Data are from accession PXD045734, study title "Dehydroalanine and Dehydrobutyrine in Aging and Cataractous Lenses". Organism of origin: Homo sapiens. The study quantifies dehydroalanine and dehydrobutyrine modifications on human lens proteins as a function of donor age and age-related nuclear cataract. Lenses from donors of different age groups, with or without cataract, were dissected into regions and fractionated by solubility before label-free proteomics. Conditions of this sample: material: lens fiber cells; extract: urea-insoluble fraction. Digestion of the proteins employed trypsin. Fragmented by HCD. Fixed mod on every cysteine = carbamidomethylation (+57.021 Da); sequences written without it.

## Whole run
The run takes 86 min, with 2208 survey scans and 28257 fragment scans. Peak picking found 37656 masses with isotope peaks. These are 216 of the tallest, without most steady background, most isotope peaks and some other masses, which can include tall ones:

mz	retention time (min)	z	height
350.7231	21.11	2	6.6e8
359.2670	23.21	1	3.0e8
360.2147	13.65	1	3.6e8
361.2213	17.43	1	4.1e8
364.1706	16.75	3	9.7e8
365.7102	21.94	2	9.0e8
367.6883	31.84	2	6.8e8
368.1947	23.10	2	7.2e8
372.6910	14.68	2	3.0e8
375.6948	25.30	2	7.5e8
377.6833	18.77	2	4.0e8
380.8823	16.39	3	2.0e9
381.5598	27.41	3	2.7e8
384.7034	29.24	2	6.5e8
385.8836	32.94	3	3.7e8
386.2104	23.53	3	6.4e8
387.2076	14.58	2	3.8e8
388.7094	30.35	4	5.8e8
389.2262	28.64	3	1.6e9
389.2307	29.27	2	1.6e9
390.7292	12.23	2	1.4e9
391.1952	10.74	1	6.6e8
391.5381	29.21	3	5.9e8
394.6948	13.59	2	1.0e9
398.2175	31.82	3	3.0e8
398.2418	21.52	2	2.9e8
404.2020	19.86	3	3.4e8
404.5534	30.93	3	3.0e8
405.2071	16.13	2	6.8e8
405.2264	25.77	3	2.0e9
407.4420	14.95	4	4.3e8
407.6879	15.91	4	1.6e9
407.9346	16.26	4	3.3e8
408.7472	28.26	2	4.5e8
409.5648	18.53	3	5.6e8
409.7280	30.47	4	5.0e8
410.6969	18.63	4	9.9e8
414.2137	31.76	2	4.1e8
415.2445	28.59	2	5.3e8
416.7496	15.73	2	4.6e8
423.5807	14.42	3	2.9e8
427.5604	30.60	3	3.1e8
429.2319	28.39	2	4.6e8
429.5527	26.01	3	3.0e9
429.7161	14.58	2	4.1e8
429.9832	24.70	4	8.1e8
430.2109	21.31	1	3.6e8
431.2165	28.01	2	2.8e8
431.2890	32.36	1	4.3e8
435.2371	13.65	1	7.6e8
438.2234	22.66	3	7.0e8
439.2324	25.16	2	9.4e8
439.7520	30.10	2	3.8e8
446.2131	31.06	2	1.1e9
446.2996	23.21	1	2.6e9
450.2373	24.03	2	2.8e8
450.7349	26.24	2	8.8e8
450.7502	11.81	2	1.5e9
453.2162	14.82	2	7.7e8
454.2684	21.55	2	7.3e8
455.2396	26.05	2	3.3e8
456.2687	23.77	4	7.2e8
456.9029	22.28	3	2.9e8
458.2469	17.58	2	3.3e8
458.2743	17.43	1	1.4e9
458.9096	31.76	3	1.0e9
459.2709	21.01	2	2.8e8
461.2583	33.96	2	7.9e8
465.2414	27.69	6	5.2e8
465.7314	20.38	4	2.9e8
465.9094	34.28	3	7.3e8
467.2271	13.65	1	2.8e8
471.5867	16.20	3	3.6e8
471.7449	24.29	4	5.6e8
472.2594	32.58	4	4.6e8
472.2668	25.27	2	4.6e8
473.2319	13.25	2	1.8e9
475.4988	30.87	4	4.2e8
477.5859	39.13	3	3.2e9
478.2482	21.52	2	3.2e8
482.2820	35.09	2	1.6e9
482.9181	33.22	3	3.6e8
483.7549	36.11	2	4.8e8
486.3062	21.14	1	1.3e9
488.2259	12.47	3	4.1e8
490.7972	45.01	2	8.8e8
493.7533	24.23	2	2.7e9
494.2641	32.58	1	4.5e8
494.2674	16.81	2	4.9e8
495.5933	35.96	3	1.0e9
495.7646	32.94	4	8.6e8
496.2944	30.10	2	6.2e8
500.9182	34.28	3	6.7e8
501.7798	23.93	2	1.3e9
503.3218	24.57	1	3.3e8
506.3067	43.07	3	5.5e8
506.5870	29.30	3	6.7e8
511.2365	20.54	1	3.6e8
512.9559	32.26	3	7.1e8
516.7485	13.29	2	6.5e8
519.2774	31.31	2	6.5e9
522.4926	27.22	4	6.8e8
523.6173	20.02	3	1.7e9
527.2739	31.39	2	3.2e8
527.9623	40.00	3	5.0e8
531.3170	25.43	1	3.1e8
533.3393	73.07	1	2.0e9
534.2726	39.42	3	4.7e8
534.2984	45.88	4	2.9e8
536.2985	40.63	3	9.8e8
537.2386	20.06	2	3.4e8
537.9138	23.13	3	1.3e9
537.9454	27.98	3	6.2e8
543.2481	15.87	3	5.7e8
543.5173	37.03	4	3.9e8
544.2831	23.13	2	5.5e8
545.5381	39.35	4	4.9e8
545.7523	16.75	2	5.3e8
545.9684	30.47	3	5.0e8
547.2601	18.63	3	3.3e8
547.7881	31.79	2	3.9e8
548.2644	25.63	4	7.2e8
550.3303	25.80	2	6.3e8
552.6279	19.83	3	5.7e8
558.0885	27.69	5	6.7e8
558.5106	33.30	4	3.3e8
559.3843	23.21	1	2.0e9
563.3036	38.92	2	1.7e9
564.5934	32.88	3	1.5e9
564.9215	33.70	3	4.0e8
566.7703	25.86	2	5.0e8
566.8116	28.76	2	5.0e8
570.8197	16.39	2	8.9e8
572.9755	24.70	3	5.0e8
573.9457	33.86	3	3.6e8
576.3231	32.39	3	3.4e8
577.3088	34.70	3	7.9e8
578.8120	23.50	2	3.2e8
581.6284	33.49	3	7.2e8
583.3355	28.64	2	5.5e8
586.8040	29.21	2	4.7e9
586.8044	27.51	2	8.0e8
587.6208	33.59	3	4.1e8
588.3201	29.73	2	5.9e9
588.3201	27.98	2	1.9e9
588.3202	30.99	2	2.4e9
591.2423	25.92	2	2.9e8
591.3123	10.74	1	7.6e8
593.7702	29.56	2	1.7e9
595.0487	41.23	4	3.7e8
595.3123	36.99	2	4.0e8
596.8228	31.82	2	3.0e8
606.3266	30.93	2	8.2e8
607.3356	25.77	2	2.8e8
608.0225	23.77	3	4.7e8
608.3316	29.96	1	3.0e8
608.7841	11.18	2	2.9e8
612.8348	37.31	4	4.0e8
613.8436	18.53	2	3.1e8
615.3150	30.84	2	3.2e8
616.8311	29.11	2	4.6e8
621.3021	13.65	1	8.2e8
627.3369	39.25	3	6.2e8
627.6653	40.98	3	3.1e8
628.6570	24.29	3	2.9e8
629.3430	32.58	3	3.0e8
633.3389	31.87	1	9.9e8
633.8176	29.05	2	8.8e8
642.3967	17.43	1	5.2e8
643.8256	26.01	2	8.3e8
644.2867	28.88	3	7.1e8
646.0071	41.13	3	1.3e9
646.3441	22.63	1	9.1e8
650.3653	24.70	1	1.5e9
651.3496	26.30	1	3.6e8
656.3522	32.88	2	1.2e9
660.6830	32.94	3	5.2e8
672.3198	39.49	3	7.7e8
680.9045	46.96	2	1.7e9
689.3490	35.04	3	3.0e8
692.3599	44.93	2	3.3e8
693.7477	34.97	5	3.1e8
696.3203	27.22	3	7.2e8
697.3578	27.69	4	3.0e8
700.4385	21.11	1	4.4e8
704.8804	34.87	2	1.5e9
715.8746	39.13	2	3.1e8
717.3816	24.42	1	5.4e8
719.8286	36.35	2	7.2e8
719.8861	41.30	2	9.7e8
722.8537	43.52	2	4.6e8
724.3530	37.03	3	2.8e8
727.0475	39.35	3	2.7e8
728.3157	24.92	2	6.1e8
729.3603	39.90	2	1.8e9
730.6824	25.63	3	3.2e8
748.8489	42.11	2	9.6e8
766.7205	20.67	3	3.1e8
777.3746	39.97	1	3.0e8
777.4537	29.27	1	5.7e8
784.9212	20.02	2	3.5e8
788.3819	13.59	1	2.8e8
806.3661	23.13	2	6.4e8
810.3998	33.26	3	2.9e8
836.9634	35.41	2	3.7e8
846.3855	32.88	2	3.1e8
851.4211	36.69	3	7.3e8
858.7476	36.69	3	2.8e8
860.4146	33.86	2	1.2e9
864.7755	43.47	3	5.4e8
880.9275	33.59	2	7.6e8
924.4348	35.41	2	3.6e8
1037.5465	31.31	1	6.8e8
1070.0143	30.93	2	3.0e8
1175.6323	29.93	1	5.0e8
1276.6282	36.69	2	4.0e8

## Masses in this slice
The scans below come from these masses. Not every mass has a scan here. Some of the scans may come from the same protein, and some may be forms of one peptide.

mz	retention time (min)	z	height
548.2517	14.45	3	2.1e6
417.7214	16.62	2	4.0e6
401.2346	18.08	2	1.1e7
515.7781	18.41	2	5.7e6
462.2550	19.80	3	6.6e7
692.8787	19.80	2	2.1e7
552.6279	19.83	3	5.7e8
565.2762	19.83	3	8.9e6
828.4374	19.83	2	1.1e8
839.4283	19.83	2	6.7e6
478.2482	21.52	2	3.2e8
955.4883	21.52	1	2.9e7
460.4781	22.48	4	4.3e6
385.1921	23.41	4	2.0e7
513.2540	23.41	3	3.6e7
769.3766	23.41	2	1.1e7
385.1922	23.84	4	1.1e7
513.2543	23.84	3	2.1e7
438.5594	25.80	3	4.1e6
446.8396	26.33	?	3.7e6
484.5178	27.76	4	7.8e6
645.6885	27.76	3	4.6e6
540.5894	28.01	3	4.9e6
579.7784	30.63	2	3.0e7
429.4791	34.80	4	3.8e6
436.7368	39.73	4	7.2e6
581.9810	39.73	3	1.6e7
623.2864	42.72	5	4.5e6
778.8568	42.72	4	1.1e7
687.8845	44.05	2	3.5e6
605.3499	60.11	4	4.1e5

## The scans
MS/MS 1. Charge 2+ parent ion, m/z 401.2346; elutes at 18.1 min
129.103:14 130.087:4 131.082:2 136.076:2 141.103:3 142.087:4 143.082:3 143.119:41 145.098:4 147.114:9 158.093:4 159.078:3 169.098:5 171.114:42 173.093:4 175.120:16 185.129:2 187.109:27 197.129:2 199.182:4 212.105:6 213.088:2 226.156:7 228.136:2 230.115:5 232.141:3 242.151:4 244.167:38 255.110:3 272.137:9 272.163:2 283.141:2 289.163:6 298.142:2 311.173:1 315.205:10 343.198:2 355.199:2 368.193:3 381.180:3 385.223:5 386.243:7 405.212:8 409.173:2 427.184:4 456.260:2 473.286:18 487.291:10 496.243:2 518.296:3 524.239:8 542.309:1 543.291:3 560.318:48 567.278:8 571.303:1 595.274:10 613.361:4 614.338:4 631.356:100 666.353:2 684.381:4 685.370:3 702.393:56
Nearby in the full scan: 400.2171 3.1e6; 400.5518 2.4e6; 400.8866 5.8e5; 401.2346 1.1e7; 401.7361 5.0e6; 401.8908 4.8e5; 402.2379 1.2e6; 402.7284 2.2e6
Peak assignments:
m/z 175.120: y1
m/z 289.163: y2
m/z 473.286: y4
m/z 560.318: y5
m/z 631.356: y6
m/z 702.393: y7
m/z 171.114: b2
m/z 242.151: b3
m/z 158.093: y1-NH3
m/z 272.137: y2-NH3
m/z 385.223: y3-NH3
m/z 456.260: y4-NH3
m/z 542.309: y5-H2O
m/z 543.291: y5-NH3
m/z 684.381: y7-H2O
m/z 685.370: y7-NH3
m/z 311.173: b4-H2O
m/z 143.119: a2
m/z 131.082: internal AS-CO
m/z 143.082: internal AA
m/z 159.078: internal AS
m/z 185.129: internal AL
m/z 212.105: internal AAS-H2O
m/z 228.136: internal LN
m/z 230.115: internal AAS
m/z 272.163: internal SAL
m/z 343.198: internal ASAL
Suggested sequence: VAASALNR [99%]

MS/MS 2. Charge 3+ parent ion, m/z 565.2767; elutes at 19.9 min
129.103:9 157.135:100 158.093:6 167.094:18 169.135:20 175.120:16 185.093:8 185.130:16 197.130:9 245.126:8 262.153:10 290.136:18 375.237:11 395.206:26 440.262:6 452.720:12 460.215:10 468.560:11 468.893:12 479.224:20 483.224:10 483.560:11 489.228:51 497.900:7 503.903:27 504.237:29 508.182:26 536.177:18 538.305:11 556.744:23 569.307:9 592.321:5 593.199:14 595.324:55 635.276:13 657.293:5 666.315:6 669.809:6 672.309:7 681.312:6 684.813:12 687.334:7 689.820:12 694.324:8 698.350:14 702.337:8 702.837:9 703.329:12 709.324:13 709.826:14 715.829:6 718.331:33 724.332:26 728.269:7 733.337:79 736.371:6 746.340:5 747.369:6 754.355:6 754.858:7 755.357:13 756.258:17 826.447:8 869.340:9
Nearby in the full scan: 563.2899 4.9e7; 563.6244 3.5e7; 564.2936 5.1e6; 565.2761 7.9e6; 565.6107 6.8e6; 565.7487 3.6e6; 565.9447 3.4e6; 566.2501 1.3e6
Peak assignments: none made
Suggested sequence: no confident match

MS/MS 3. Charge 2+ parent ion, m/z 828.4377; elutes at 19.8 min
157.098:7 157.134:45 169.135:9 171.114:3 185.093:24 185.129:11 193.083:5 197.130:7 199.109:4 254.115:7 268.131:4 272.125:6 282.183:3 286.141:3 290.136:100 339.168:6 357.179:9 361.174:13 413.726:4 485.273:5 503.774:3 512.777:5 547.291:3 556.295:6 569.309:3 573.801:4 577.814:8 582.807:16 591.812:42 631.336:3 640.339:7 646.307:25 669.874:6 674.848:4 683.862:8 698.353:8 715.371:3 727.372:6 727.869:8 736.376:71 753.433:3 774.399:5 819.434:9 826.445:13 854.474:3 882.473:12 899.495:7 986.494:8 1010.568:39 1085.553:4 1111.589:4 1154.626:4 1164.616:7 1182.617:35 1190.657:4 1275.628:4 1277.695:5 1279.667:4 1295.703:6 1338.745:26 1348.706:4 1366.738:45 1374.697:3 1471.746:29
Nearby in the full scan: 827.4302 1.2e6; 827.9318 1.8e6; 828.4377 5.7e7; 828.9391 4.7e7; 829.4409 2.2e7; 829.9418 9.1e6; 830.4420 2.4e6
Peak assignments:
m/z 193.083: y2
m/z 290.136: y3
m/z 361.174: y4
m/z 646.307: y7
m/z 774.399: y8
m/z 1275.628: y12
m/z 1374.697: y13
m/z 1471.746: y14
m/z 736.376: y14++
m/z 185.129: b2
m/z 282.183: b3
m/z 753.433: b7
m/z 882.473: b8
m/z 1010.568: b9
m/z 1295.703: b12
m/z 1366.738: b13
m/z 272.125: y3-H2O
m/z 727.372: y14-H2O++
m/z 727.869: y14-NH3++
m/z 1190.657: b11-H2O
m/z 1277.695: b12-H2O
m/z 157.134: a2
m/z 854.474: a8
m/z 1338.745: a13
m/z 819.434: prec-H2O++
m/z 157.098: internal PS-CO
m/z 169.135: internal PV-CO
m/z 171.114: internal PT-CO
m/z 185.093: internal PS
m/z 197.130: internal PV
m/z 199.109: internal PT
m/z 268.131: internal PTS-H2O
m/z 286.141: internal PTS
m/z 357.179: internal PTSA
m/z 569.309: internal PVSRE
m/z 698.353: internal PVSREE
Suggested sequence: AIPVSREEKPTSAPSS [99%]

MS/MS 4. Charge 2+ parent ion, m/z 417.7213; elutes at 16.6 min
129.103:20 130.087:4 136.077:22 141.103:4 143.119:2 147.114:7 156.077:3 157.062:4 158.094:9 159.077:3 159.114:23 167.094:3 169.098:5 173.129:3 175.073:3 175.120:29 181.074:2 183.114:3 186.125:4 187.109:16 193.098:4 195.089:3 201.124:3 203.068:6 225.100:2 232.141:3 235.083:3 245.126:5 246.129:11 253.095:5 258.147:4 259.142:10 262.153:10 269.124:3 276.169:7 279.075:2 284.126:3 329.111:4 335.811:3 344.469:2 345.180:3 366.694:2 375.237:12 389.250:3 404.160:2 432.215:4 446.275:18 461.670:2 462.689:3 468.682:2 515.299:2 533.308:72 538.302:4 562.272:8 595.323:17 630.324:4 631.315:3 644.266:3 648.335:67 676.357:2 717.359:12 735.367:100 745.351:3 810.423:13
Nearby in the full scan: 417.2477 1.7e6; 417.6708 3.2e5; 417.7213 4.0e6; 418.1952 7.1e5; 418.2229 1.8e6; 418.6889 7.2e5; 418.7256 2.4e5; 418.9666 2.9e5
Peak assignments:
m/z 175.120: y1
m/z 276.169: y2
m/z 389.250: y3
m/z 446.275: y4
m/z 533.308: y5
m/z 648.335: y6
m/z 735.367: y7
m/z 187.109: b2
m/z 158.094: y1-NH3
m/z 259.142: y2-NH3
m/z 515.299: y5-H2O
m/z 630.324: y6-H2O
m/z 717.359: y7-H2O
m/z 169.098: b2-H2O
m/z 284.126: b3-H2O
m/z 159.114: a2
m/z 175.073: internal SN(+0.98)-CO
m/z 203.068: internal SN(+0.98)
m/z 258.147: internal SGI
Suggested sequence: VSN(+0.98)SGITR [99%]

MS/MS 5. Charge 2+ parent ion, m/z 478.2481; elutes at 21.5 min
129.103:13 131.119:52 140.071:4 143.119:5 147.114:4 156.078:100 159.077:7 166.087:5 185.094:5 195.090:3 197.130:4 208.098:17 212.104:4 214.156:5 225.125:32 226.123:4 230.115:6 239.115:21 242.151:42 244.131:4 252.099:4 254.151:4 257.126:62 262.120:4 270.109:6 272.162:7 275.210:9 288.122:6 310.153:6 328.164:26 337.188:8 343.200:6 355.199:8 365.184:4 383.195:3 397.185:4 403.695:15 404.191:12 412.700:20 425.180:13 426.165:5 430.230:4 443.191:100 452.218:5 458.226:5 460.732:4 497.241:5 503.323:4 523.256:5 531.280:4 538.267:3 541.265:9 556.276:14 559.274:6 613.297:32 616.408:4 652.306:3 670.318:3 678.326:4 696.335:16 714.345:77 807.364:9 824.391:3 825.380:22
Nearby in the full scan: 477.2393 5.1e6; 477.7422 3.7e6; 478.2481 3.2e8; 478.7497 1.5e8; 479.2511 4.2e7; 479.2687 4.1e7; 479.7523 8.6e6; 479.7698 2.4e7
Peak assignments:
m/z 156.078: y1
m/z 257.126: y2
m/z 328.164: y3
m/z 443.191: y4
m/z 556.276: y5
m/z 613.297: y6
m/z 714.345: y7
m/z 242.151: b2
m/z 343.200: b3
m/z 239.115: y2-H2O
m/z 310.153: y3-H2O
m/z 425.180: y4-H2O
m/z 538.267: y5-H2O
m/z 696.335: y7-H2O
m/z 824.391: y8-H2O
m/z 825.380: y8-NH3
m/z 412.700: y8-H2O++
m/z 225.125: b2-NH3
m/z 383.195: b4-NH3
m/z 214.156: a2
m/z 159.077: internal TG
m/z 212.104: internal QT-H2O
m/z 230.115: internal QT
m/z 254.151: internal TGL-H2O
m/z 270.109: internal DAT-H2O
m/z 272.162: internal TGL
m/z 288.122: internal DAT
Suggested sequence: IQTGLDATH [99%]

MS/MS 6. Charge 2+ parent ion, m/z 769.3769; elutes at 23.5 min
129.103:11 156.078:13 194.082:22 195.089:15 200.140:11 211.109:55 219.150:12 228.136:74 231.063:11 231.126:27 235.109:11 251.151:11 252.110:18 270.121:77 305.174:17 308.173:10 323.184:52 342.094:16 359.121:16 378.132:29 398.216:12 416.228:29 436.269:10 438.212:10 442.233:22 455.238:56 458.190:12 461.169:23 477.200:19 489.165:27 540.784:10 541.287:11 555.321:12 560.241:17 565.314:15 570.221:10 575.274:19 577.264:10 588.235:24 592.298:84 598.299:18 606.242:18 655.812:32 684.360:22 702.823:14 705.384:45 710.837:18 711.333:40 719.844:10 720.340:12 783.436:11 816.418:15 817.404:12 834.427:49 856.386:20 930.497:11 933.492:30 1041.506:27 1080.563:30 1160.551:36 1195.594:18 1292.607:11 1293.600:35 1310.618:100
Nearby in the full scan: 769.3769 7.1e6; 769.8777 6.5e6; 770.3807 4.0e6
Peak assignments:
m/z 270.121: y2
m/z 398.216: y3
m/z 455.238: y4
m/z 592.298: y5
m/z 705.384: y6
m/z 834.427: y7
m/z 933.492: y8
m/z 1080.563: y9
m/z 540.784: y9++
m/z 1195.594: y10
m/z 598.299: y10++
m/z 1310.618: y11
m/z 655.812: y11++
m/z 719.844: y12++
m/z 228.136: b2
m/z 458.190: b4
m/z 252.110: y2-H2O
m/z 438.212: y4-NH3
m/z 575.274: y5-NH3
m/z 816.418: y7-H2O
m/z 817.404: y7-NH3
m/z 1292.607: y11-H2O
m/z 1293.600: y11-NH3
m/z 710.837: y12-H2O++
m/z 711.333: y12-NH3++
m/z 211.109: b2-NH3
m/z 588.235: b5-NH3
m/z 200.140: a2
m/z 195.089: internal HG
m/z 231.063: internal DD
m/z 251.151: internal IH
m/z 308.173: internal IHG
m/z 323.184: internal HGK
m/z 359.121: internal QDD
m/z 378.132: internal DDF
m/z 436.269: internal IHGK
m/z 477.200: internal DDFV
m/z 541.287: y9++ isotope
m/z 720.340: y12++ isotope
Suggested sequence: VQDDFVEIHGKHN [99%]

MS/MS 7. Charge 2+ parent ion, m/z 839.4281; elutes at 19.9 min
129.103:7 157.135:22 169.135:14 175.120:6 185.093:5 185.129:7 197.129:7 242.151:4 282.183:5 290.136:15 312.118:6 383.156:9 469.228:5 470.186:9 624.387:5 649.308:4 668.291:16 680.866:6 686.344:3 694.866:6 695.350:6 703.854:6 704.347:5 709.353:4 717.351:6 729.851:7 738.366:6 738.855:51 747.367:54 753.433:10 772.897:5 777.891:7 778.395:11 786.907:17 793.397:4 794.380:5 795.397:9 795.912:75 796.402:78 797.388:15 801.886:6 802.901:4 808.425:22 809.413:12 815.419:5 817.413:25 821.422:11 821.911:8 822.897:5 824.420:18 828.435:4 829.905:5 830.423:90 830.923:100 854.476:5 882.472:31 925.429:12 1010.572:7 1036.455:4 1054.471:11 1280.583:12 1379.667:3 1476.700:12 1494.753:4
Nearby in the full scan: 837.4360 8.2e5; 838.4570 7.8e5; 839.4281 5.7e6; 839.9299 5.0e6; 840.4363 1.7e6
Peak assignments: none made
Suggested sequence: no reliable match

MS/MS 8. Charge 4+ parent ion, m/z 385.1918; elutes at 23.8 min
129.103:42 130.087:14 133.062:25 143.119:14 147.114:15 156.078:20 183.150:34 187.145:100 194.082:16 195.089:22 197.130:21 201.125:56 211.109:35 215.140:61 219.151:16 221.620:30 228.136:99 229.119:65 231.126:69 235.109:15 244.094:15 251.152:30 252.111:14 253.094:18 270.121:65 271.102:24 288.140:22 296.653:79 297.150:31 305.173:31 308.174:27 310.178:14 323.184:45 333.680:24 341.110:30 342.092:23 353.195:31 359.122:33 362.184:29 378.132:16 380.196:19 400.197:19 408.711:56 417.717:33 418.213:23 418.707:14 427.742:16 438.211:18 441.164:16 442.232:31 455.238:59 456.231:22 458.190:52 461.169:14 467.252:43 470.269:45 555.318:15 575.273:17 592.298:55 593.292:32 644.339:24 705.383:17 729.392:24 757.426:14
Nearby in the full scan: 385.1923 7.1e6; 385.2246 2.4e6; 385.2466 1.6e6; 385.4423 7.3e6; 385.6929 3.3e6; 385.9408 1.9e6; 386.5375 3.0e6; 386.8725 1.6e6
Same neutral mass as scan 6, at another charge and at about the same time. Recurring here: scan 6's b2, b4, y2, y4, y5 and y6.
Peak assignments:
m/z 133.062: y1
m/z 270.121: y2
m/z 455.238: y4
m/z 592.298: y5
m/z 296.653: y5++
m/z 705.383: y6
m/z 353.195: y6++
m/z 417.717: y7++
m/z 467.252: y8++
m/z 228.136: b2
m/z 458.190: b4
m/z 252.111: y2-H2O
m/z 253.094: y2-NH3
m/z 438.211: y4-NH3
m/z 575.273: y5-NH3
m/z 288.140: y5-NH3++
m/z 408.711: y7-H2O++
m/z 211.109: b2-NH3
m/z 441.164: b4-NH3
m/z 308.174: internal IHG
m/z 323.184: internal HGK
m/z 359.122: internal QDD
m/z 362.184: internal EIH-H2O
m/z 378.132: internal DDF
m/z 380.196: internal EIH
Suggested sequence: VQDDFVEIHGKHN [99%]

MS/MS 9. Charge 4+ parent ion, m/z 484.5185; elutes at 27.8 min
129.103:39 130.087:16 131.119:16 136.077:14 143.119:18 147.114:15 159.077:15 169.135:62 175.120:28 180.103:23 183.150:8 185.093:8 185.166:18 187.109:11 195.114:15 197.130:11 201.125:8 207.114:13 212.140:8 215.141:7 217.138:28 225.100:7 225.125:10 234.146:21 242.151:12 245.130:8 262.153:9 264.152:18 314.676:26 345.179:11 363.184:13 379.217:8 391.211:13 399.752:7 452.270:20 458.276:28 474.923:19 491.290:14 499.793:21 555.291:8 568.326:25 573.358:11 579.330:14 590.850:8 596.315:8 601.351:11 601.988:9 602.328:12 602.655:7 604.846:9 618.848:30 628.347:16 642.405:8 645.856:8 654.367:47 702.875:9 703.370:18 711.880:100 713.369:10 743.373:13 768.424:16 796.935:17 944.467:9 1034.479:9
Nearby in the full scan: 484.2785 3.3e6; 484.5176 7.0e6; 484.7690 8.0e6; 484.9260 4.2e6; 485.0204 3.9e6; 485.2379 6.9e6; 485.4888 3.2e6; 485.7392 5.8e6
Peak assignments:
m/z 175.120: y1
m/z 262.153: y2
m/z 458.276: y4
m/z 399.752: y7++
m/z 499.793: y9++
m/z 568.326: y10++
m/z 379.217: y10+++
m/z 618.848: y11++
m/z 654.367: y12++
m/z 711.880: y13++
m/z 474.923: y13+++
m/z 768.424: y14++
m/z 796.935: y15++
m/z 242.151: b2
m/z 645.856: y12-NH3++
m/z 702.875: y13-H2O++
m/z 703.370: y13-NH3++
m/z 225.125: b2-NH3
Suggested sequence: IQTGLDATHAERAIPVSR [99%]

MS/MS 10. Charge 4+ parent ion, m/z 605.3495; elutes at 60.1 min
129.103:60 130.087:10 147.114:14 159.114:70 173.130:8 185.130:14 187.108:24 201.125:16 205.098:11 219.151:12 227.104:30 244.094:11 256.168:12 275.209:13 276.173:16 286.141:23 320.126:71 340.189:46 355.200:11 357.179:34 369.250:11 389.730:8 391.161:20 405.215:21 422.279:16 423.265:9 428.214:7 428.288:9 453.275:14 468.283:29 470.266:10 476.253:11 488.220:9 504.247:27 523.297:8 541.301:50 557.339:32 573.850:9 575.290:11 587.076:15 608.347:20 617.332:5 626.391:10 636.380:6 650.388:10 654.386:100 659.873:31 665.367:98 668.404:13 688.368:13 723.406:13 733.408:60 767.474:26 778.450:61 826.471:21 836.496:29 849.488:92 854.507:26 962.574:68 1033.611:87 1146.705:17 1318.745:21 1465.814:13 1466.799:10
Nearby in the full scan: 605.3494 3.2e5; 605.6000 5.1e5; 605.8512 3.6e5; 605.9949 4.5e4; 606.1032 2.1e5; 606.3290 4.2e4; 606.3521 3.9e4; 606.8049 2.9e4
Peak assignments:
m/z 147.114: y1
m/z 275.209: y2
m/z 422.279: y3
m/z 608.347: y5
m/z 665.367: y6
m/z 778.450: y7
m/z 389.730: y7++
m/z 849.488: y8
m/z 962.574: y9
m/z 1033.611: y10
m/z 1146.705: y11
m/z 573.850: y11++
m/z 1318.745: y13
m/z 659.873: y13++
m/z 1465.814: y14
m/z 733.408: y14++
m/z 187.108: b2
m/z 541.301: b5
m/z 654.386: b6
m/z 767.474: b7
m/z 854.507: b8
m/z 129.103: y1-H2O
m/z 130.087: y1-NH3
m/z 636.380: b6-H2O
m/z 836.496: b8-H2O
m/z 468.283: b9-H2O++
m/z 159.114: a2
m/z 626.391: a6
m/z 173.130: internal LS-CO
m/z 185.130: internal IA
m/z 201.125: internal LS
m/z 205.098: internal FG
m/z 227.104: internal PQ(+0.98)
m/z 244.094: internal GGE
m/z 256.168: internal ALA
m/z 276.173: internal FK
m/z 286.141: internal GDI
m/z 320.126: internal FGD
m/z 340.189: internal PQ(+0.98)I
m/z 355.200: internal KPQ(+0.98)
m/z 357.179: internal GDIA
m/z 369.250: internal IALA
m/z 391.161: internal GGEF
m/z 405.215: internal EFK
m/z 453.275: internal PQ(+0.98)IL
Suggested sequence: SVKPQ(+0.98)ILSVFGDIALAIGGEFKK [98%]

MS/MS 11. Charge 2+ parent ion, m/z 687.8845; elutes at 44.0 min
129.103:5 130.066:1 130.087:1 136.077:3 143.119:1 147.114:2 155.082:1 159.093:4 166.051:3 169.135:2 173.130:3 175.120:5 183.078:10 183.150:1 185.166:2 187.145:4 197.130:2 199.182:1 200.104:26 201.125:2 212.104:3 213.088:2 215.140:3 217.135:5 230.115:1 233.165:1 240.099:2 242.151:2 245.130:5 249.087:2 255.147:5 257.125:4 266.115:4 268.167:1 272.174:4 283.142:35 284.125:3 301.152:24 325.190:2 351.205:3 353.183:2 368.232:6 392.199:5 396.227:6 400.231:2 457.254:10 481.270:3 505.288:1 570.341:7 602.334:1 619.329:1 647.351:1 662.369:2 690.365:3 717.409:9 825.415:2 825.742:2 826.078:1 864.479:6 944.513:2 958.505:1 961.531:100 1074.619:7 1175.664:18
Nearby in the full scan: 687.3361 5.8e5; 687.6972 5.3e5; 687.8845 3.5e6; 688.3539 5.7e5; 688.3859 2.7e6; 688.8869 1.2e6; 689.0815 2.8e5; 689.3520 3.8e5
Peak assignments:
m/z 175.120: y1
m/z 272.174: y2
m/z 400.231: y4
m/z 457.254: y5
m/z 570.341: y6
m/z 717.409: y7
m/z 864.479: y8
m/z 961.531: y9
m/z 481.270: y9++
m/z 1074.619: y10
m/z 1175.664: y11
m/z 200.104: b2
m/z 301.152: b3
m/z 255.147: y2-NH3
m/z 944.513: y9-NH3
m/z 183.078: b2-NH3
m/z 283.142: b3-H2O
m/z 284.125: b3-NH3
m/z 396.227: b4-H2O
m/z 958.505: b9-NH3
m/z 187.145: internal TL-CO
m/z 197.130: internal TL-H2O
m/z 212.104: internal QT-H2O
m/z 215.140: internal TL
m/z 217.135: internal PF-CO
m/z 230.115: internal QT
m/z 245.130: internal PF
m/z 392.199: internal PFF
m/z 505.288: internal LPFF
m/z 619.329: internal PFFLGG
Suggested sequence: AQTLPFFLGGAPR [99%]

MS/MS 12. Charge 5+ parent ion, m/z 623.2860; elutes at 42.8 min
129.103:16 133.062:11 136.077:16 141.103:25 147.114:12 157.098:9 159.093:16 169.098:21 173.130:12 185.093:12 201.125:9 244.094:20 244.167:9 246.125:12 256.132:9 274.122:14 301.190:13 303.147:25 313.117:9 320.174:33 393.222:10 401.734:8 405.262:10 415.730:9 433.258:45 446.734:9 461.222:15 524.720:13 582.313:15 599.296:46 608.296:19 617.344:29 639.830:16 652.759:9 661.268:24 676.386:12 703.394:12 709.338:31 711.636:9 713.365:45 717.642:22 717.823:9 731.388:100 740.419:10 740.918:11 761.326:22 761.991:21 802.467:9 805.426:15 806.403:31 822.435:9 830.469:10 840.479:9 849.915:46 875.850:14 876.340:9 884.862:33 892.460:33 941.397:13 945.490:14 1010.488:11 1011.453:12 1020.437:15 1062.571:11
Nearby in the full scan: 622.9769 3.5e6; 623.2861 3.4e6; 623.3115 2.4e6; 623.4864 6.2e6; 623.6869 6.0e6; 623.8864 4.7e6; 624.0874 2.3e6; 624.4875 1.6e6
Peak assignments:
m/z 147.114: y1
m/z 244.167: y2
m/z 301.190: y3
m/z 461.222: y4
m/z 608.296: y5
m/z 709.338: y6
m/z 1010.488: y9
m/z 661.268: y12++
m/z 761.326: y14++
m/z 884.862: y16++
m/z 941.397: y17++
m/z 1020.437: y19++
m/z 320.174: b2
m/z 433.258: b3
m/z 617.344: b5
m/z 731.388: b6
m/z 415.730: b7++
m/z 945.490: b8
m/z 129.103: y1-H2O
m/z 652.759: y12-NH3++
m/z 875.850: y16-H2O++
m/z 876.340: y16-NH3++
m/z 303.147: b2-NH3
m/z 405.262: a3
m/z 703.394: a6
m/z 157.098: internal PS-CO
m/z 173.130: internal LS-CO
m/z 185.093: internal PS
m/z 201.125: internal LS
m/z 244.094: internal DQ
m/z 136.077: imm Y
Suggested sequence: YRLPSNVDQSALSCSLSADGMLTFCGPK and a calcium ion in place of two protons (+37.947 Da), position not fixed by the fragments [90%]

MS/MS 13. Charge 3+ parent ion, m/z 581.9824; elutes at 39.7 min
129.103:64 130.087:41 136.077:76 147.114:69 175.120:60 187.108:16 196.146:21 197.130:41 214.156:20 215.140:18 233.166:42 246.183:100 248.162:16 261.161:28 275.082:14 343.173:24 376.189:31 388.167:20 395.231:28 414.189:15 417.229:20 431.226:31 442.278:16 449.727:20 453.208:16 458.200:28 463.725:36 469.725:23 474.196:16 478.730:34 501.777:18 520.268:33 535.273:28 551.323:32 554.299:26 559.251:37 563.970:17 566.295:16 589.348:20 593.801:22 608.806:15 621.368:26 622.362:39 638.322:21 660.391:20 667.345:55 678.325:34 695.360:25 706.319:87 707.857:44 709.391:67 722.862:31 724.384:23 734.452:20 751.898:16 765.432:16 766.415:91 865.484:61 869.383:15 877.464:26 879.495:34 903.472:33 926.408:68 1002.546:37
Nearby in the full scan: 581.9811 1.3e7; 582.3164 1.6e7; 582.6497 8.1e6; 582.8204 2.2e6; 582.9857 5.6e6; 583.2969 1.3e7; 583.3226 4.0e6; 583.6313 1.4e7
Peak assignments:
m/z 175.120: y1
m/z 453.208: y3
m/z 566.295: y4
m/z 667.345: y5
m/z 766.415: y6
m/z 865.484: y7
m/z 1002.546: y8
m/z 501.777: y8++
m/z 638.322: y10++
m/z 695.360: y11++
m/z 751.898: y12++
m/z 724.384: b6-H2O
m/z 431.226: b7-H2O++
m/z 214.156: a2
m/z 388.167: internal LNC
m/z 136.077: imm Y
Suggested sequence: QLLNCLHVVTLYN(+0.98)R [98%]

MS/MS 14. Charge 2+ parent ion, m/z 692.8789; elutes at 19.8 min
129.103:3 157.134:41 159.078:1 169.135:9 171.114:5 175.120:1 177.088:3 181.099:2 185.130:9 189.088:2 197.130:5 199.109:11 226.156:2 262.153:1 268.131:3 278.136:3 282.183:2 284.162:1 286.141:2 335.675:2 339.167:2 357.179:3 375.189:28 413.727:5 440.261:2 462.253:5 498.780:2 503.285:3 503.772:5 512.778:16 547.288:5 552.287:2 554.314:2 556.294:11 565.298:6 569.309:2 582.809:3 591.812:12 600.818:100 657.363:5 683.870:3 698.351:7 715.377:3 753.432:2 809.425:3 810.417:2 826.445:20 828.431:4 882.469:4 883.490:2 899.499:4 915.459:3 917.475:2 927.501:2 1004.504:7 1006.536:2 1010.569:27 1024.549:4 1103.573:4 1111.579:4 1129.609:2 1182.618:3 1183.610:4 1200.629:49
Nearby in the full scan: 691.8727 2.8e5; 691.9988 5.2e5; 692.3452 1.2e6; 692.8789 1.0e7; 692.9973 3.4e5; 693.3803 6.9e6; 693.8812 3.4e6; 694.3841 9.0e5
Compared with scan 3, this peptide measures about 271.12 Da lighter. The two peak together, so the shorter may have broken off the longer in the ion source. The peaks in common include scan 3's b2, b3, b7, b8 and b9. Moved by the same mass: that scan's y7 to 375.189 (y4 here), y8 to 503.285 (y5 here), y12 to 1004.504 (y9 here), y13 to 1103.573 (y10 here), y14 to 1200.629 (y11 here).
Peak assignments:
m/z 177.088: y2
m/z 278.136: y3
m/z 375.189: y4
m/z 503.285: y5
m/z 917.475: y8
m/z 1004.504: y9
m/z 1103.573: y10
m/z 552.287: y10++
m/z 1200.629: y11
m/z 600.818: y11++
m/z 657.363: y12++
m/z 185.130: b2
m/z 282.183: b3
m/z 753.432: b7
m/z 882.469: b8
m/z 1010.569: b9
m/z 554.314: b10++
m/z 159.078: y2-H2O
m/z 357.179: y4-H2O
m/z 1182.618: y11-H2O
m/z 1183.610: y11-NH3
m/z 591.812: y11-H2O++
m/z 157.134: a2
m/z 683.870: prec-H2O++
m/z 169.135: internal PV-CO
m/z 171.114: internal PT-CO
m/z 181.099: internal PT-H2O
m/z 189.088: internal TS
m/z 197.130: internal PV
m/z 199.109: internal PT
m/z 226.156: internal KP
m/z 268.131: internal PTS-H2O
m/z 284.162: internal PVS
m/z 286.141: internal PTS
m/z 440.261: internal PVSR
m/z 569.309: internal PVSRE
m/z 698.351: internal PVSREE
Suggested sequence: AIPVSREEKPTSA [99%]

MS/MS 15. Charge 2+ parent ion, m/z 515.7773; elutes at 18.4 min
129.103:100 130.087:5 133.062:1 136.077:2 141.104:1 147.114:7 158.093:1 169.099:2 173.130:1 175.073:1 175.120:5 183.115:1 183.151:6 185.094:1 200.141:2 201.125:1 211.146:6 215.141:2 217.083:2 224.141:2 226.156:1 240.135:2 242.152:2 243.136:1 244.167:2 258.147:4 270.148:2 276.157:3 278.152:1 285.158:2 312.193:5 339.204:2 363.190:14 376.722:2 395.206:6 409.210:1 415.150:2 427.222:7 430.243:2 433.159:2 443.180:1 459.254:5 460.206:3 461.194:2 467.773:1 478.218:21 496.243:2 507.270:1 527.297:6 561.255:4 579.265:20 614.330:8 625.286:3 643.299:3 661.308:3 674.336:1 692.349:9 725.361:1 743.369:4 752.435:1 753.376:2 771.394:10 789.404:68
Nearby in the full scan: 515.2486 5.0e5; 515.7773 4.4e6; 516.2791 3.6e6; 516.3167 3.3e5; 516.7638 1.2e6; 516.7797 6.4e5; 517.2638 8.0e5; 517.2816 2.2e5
Peak assignments:
m/z 147.114: y1
m/z 276.157: y2
m/z 363.190: y3
m/z 478.218: y4
m/z 579.265: y5
m/z 692.349: y6
m/z 789.404: y7
m/z 395.206: y7++
m/z 459.254: y8++
m/z 242.152: b2
m/z 339.204: b3
m/z 129.103: y1-H2O
m/z 130.087: y1-NH3
m/z 258.147: y2-H2O
m/z 460.206: y4-H2O
m/z 461.194: y4-NH3
m/z 561.255: y5-H2O
m/z 674.336: y6-H2O
m/z 771.394: y7-H2O
m/z 224.141: b2-H2O
m/z 507.270: prec-NH3++
m/z 183.151: internal PL-CO
m/z 211.146: internal PL
m/z 215.141: internal LT
m/z 217.083: internal TD
m/z 226.156: internal KP
m/z 312.193: internal PLT
m/z 427.222: internal PLTD
m/z 433.159: internal TDSE
m/z 643.299: internal PLTDSE
Suggested sequence: (+42.01)-AKPLTDSEK [99%]

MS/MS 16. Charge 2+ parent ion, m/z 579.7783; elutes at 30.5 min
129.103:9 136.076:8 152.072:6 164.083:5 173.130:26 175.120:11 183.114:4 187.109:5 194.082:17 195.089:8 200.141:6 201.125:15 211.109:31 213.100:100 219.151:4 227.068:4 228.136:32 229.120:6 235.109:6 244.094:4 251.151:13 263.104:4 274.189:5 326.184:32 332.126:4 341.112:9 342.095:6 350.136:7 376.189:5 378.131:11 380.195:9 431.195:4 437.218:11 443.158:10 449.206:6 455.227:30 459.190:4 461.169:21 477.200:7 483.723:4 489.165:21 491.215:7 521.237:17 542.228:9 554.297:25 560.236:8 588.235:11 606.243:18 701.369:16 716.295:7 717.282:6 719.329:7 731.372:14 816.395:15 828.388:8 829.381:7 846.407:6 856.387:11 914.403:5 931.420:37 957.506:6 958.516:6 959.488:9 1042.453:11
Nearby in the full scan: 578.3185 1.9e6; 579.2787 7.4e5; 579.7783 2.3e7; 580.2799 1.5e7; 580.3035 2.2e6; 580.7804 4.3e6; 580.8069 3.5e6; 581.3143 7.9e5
Compared with scan 8, this peptide measures about 379.20 Da lighter. Recurring here: scan 8's b2. Shifted by that mass: scan 8's y5 to 213.100 (y2 here), y6 to 326.184 (y3 here).
Peak assignments:
m/z 213.100: y2
m/z 326.184: y3
m/z 455.227: y4
m/z 554.297: y5
m/z 701.369: y6
m/z 816.395: y7
m/z 931.420: y8
m/z 228.136: b2
m/z 195.089: y2-H2O
m/z 437.218: y4-H2O
m/z 1042.453: y9-NH3
m/z 521.237: y9-H2O++
m/z 211.109: b2-NH3
m/z 588.235: b5-NH3
m/z 200.141: a2
m/z 201.125: internal VE-CO
m/z 229.120: internal VE
m/z 235.109: internal DF-CO
m/z 244.094: internal QD
m/z 251.151: internal IH
m/z 263.104: internal DF
m/z 376.189: internal FVE
m/z 378.131: internal DDF
m/z 380.195: internal EIH
m/z 477.200: internal DDFV
m/z 491.215: internal DFVE
Suggested sequence: VQDDFVEIHG [99%]

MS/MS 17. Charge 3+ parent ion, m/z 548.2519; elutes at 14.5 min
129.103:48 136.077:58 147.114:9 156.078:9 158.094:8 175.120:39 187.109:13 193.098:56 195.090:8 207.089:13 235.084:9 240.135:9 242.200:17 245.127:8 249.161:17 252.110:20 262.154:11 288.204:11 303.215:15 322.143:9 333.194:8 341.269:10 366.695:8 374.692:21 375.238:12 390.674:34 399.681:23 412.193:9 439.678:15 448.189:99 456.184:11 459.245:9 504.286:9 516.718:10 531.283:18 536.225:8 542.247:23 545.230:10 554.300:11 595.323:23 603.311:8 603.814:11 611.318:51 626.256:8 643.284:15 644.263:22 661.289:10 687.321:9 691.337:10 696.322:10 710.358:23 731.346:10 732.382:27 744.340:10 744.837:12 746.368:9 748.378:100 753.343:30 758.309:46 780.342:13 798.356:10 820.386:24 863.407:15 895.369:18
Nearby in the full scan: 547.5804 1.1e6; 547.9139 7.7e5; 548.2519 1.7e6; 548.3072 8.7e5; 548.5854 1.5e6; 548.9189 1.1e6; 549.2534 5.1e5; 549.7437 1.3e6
Peak assignments: none made
Suggested sequence: unidentified

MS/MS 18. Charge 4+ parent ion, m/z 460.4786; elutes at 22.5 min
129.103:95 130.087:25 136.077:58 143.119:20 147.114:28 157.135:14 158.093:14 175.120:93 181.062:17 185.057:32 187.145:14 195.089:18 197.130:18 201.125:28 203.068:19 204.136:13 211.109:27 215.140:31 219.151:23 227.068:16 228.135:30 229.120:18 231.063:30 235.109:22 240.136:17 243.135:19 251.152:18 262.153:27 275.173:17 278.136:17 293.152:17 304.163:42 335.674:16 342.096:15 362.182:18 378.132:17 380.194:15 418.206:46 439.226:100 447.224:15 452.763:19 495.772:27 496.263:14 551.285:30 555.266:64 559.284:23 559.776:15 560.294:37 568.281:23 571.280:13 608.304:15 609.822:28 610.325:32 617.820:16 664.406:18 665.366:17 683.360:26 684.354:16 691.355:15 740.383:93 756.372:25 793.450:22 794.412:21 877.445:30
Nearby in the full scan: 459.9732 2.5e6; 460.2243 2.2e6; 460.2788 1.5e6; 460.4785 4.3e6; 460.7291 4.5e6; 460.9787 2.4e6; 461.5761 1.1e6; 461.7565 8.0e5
Peak assignments: none made
Suggested sequence: no confident match

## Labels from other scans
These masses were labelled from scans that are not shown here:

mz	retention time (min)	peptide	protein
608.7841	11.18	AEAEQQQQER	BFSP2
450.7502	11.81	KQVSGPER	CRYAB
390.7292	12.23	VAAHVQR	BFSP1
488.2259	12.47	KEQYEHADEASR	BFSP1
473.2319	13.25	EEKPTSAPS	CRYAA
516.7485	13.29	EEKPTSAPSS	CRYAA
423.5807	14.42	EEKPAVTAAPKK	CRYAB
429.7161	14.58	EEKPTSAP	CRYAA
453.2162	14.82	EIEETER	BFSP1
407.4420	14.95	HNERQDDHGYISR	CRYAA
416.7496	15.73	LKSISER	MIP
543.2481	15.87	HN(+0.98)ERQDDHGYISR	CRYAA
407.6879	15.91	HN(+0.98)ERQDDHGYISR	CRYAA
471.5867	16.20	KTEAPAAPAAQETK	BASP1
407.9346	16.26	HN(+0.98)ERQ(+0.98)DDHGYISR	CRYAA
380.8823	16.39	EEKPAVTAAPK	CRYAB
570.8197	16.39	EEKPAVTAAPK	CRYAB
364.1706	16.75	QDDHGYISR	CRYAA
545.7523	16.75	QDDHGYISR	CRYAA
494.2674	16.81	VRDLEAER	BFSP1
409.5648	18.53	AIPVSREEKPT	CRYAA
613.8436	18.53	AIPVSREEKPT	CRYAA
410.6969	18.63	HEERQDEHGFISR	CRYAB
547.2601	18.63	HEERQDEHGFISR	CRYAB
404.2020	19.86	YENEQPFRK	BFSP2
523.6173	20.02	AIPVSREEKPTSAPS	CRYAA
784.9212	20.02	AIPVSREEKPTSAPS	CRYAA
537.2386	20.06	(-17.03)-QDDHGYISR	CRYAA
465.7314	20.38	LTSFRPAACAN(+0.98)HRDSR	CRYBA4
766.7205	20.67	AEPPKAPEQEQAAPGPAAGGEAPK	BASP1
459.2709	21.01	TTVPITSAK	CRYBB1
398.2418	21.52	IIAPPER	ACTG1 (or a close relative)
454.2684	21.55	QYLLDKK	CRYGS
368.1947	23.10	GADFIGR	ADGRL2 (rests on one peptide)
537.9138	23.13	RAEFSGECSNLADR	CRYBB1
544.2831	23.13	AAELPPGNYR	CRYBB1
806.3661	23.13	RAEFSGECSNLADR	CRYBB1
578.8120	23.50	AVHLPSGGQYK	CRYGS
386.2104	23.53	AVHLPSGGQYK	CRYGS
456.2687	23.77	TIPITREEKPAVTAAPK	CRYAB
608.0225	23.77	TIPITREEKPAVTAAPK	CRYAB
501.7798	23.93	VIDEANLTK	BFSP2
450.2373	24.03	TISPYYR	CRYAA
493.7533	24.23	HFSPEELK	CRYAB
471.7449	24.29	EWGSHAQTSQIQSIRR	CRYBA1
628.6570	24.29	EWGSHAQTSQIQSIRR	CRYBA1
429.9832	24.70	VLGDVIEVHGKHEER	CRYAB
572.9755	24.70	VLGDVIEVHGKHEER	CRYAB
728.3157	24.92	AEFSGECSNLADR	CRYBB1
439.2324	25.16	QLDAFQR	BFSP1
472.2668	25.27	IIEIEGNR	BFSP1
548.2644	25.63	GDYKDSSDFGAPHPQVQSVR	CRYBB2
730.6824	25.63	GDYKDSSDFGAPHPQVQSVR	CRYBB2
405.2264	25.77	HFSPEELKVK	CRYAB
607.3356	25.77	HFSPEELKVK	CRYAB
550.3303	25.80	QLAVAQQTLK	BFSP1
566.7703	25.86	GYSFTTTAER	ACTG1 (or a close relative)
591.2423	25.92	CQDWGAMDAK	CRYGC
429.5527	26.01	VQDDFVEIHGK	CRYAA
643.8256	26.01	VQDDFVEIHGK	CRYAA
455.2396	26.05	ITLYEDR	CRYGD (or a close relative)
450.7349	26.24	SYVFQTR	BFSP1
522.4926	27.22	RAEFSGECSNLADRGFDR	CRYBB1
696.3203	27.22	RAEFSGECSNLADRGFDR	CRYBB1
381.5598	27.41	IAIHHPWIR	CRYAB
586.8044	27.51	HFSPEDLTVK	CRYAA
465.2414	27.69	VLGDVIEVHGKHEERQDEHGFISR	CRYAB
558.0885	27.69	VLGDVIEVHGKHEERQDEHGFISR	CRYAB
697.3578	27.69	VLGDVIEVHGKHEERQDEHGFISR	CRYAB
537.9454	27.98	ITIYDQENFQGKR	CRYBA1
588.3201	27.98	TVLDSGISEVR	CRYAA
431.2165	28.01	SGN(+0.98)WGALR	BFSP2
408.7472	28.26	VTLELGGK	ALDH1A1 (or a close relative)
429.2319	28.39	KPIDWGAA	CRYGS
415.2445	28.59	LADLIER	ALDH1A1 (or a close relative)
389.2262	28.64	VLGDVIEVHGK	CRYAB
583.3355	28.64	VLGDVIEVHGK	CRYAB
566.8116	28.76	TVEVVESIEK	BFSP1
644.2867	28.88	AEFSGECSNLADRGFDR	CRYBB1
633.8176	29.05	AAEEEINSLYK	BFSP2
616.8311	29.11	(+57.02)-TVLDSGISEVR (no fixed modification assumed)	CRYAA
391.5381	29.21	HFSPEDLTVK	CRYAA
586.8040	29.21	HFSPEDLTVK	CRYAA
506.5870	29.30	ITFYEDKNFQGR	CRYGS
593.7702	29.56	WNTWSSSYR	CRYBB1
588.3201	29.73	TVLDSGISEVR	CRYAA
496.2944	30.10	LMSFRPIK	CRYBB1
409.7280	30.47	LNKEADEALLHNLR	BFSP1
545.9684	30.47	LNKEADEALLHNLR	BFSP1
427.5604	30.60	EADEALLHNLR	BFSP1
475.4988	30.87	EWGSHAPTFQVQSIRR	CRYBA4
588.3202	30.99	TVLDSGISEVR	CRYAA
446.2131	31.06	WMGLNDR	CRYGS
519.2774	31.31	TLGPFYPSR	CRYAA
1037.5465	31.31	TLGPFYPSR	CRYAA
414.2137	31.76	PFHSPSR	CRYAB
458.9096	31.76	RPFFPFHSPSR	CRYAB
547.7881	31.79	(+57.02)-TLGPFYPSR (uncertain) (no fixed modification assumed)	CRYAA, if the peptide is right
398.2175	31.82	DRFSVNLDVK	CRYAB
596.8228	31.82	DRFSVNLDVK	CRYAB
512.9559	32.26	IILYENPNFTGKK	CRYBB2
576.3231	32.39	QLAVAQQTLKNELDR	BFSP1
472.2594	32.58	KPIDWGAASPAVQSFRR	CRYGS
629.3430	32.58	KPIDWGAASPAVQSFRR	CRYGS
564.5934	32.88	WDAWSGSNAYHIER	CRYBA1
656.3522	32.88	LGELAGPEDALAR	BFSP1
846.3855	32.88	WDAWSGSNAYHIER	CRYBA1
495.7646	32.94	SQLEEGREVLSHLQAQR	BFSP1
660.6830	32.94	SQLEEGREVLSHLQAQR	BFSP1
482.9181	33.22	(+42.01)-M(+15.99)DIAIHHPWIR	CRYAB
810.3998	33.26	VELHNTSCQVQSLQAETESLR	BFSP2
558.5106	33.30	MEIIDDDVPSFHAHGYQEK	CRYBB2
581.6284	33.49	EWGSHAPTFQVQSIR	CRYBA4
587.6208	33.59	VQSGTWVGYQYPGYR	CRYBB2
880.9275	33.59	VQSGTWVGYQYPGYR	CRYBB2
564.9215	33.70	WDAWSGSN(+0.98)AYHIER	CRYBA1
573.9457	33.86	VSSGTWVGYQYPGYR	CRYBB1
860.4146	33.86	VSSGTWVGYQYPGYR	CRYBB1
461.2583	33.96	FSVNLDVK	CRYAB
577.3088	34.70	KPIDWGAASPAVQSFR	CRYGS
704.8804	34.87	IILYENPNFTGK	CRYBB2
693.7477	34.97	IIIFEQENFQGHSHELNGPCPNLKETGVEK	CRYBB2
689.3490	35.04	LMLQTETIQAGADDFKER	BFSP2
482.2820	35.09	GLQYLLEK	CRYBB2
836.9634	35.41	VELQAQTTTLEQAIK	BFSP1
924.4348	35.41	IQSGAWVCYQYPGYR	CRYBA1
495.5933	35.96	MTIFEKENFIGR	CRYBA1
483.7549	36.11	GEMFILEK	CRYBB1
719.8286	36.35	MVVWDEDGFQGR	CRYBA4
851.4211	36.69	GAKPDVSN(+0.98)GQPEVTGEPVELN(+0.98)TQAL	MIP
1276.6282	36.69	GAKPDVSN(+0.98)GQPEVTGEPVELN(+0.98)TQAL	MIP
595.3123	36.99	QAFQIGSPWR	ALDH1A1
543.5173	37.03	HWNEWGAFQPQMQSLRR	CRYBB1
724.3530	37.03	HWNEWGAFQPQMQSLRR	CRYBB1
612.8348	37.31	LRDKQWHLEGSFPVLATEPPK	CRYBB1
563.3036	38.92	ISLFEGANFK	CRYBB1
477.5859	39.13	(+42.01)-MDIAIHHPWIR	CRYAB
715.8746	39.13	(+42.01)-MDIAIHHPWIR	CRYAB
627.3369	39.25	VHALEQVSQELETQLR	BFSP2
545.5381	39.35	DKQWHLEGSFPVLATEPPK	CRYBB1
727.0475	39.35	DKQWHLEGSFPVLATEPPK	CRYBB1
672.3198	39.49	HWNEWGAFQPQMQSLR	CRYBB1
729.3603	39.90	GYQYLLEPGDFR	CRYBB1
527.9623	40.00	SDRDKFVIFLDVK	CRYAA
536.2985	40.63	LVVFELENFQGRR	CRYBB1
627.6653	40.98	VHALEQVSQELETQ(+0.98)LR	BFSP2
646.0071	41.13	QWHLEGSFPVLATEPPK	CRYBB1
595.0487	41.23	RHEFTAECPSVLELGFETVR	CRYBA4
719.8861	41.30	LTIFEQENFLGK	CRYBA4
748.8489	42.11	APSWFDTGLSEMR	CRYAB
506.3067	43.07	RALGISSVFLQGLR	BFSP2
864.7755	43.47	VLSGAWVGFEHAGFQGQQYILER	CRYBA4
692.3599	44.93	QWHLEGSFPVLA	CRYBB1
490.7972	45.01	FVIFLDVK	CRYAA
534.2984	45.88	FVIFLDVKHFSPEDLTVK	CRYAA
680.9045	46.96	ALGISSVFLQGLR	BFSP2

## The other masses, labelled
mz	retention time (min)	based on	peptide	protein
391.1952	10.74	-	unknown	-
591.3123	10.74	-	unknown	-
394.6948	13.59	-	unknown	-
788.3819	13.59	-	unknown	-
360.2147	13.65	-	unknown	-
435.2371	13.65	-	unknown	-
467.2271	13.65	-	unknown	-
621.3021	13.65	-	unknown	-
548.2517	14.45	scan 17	unknown	-
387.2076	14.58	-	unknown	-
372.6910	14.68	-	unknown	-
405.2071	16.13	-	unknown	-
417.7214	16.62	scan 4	VSN(+0.98)SGITR	CCT4
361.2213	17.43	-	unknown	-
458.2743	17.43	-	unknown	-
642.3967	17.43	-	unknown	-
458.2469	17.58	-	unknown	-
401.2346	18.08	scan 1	VAASALNR	TP53I3
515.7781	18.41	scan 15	(+42.01)-AKPLTDSEK	PYGB
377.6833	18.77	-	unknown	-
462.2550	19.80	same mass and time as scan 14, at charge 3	AIPVSREEKPTSA	CRYAA
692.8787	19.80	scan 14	AIPVSREEKPTSA	CRYAA
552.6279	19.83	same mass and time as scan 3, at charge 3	AIPVSREEKPTSAPSS	CRYAA
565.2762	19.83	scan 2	unknown	-
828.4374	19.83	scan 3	AIPVSREEKPTSAPSS	CRYAA
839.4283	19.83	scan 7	unknown	-
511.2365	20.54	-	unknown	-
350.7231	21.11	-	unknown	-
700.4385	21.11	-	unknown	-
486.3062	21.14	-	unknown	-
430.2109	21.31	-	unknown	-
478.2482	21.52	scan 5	IQTGLDATH	CRYAA
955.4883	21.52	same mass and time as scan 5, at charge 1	IQTGLDATH	CRYAA
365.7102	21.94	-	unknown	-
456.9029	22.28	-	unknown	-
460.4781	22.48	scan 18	unknown	-
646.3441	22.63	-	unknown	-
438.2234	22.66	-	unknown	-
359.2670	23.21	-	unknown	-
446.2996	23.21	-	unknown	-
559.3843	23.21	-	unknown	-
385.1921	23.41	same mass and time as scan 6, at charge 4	VQDDFVEIHGKHN	CRYAA
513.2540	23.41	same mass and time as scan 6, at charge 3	VQDDFVEIHGKHN	CRYAA
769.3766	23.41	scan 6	VQDDFVEIHGKHN	CRYAA
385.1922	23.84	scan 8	VQDDFVEIHGKHN	CRYAA
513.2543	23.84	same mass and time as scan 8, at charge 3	VQDDFVEIHGKHN	CRYAA
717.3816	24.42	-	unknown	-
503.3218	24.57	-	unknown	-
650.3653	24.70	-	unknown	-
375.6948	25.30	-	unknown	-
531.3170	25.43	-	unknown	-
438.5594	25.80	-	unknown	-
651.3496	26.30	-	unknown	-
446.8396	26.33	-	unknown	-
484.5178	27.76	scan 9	IQTGLDATHAERAIPVSR	CRYAA
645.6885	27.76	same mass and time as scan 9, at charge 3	IQTGLDATHAERAIPVSR	CRYAA
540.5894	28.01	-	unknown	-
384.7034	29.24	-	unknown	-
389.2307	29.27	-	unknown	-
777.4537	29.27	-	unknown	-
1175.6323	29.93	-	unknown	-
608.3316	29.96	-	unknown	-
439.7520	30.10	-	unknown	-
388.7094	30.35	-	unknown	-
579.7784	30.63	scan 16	VQDDFVEIHG	CRYAA
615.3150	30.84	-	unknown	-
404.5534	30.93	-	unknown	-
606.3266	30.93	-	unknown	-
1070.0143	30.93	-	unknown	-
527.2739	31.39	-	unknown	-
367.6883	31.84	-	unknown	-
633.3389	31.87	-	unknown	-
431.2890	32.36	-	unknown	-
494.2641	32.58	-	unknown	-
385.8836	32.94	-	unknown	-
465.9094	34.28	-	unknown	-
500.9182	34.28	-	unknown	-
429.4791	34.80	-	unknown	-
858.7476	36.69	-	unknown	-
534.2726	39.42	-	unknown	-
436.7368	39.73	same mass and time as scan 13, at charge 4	QLLNCLHVVTLYN(+0.98)R	PYGB
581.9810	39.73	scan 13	QLLNCLHVVTLYN(+0.98)R	PYGB
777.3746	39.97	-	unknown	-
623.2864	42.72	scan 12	YRLPSNVDQSALSCSLSADGMLTFCGPK and a calcium ion in place of two protons (+37.947 Da), position not fixed by the fragments	CRYAA
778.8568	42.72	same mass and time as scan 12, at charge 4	YRLPSNVDQSALSCSLSADGMLTFCGPK + a calcium ion in place of two protons (+37.947 Da) (site open)	CRYAA
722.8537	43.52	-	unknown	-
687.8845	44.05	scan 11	AQTLPFFLGGAPR	LENEP
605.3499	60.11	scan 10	SVKPQ(+0.98)ILSVFGDIALAIGGEFKK	KPNB1
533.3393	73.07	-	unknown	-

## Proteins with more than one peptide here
- Scans 3, 5, 6, 8, 9, 12, 14 and 16: 7 peptides of Alpha-crystallin A chain (CRYAA, P02489). These scans cover residues 89-101 and 118-173 of its 173 residues.
- Scans 13 and 15: 2 peptides of Glycogen phosphorylase, brain form (PYGB, P11216). These scans cover residues 2-10 and 577-590 of its 843 residues.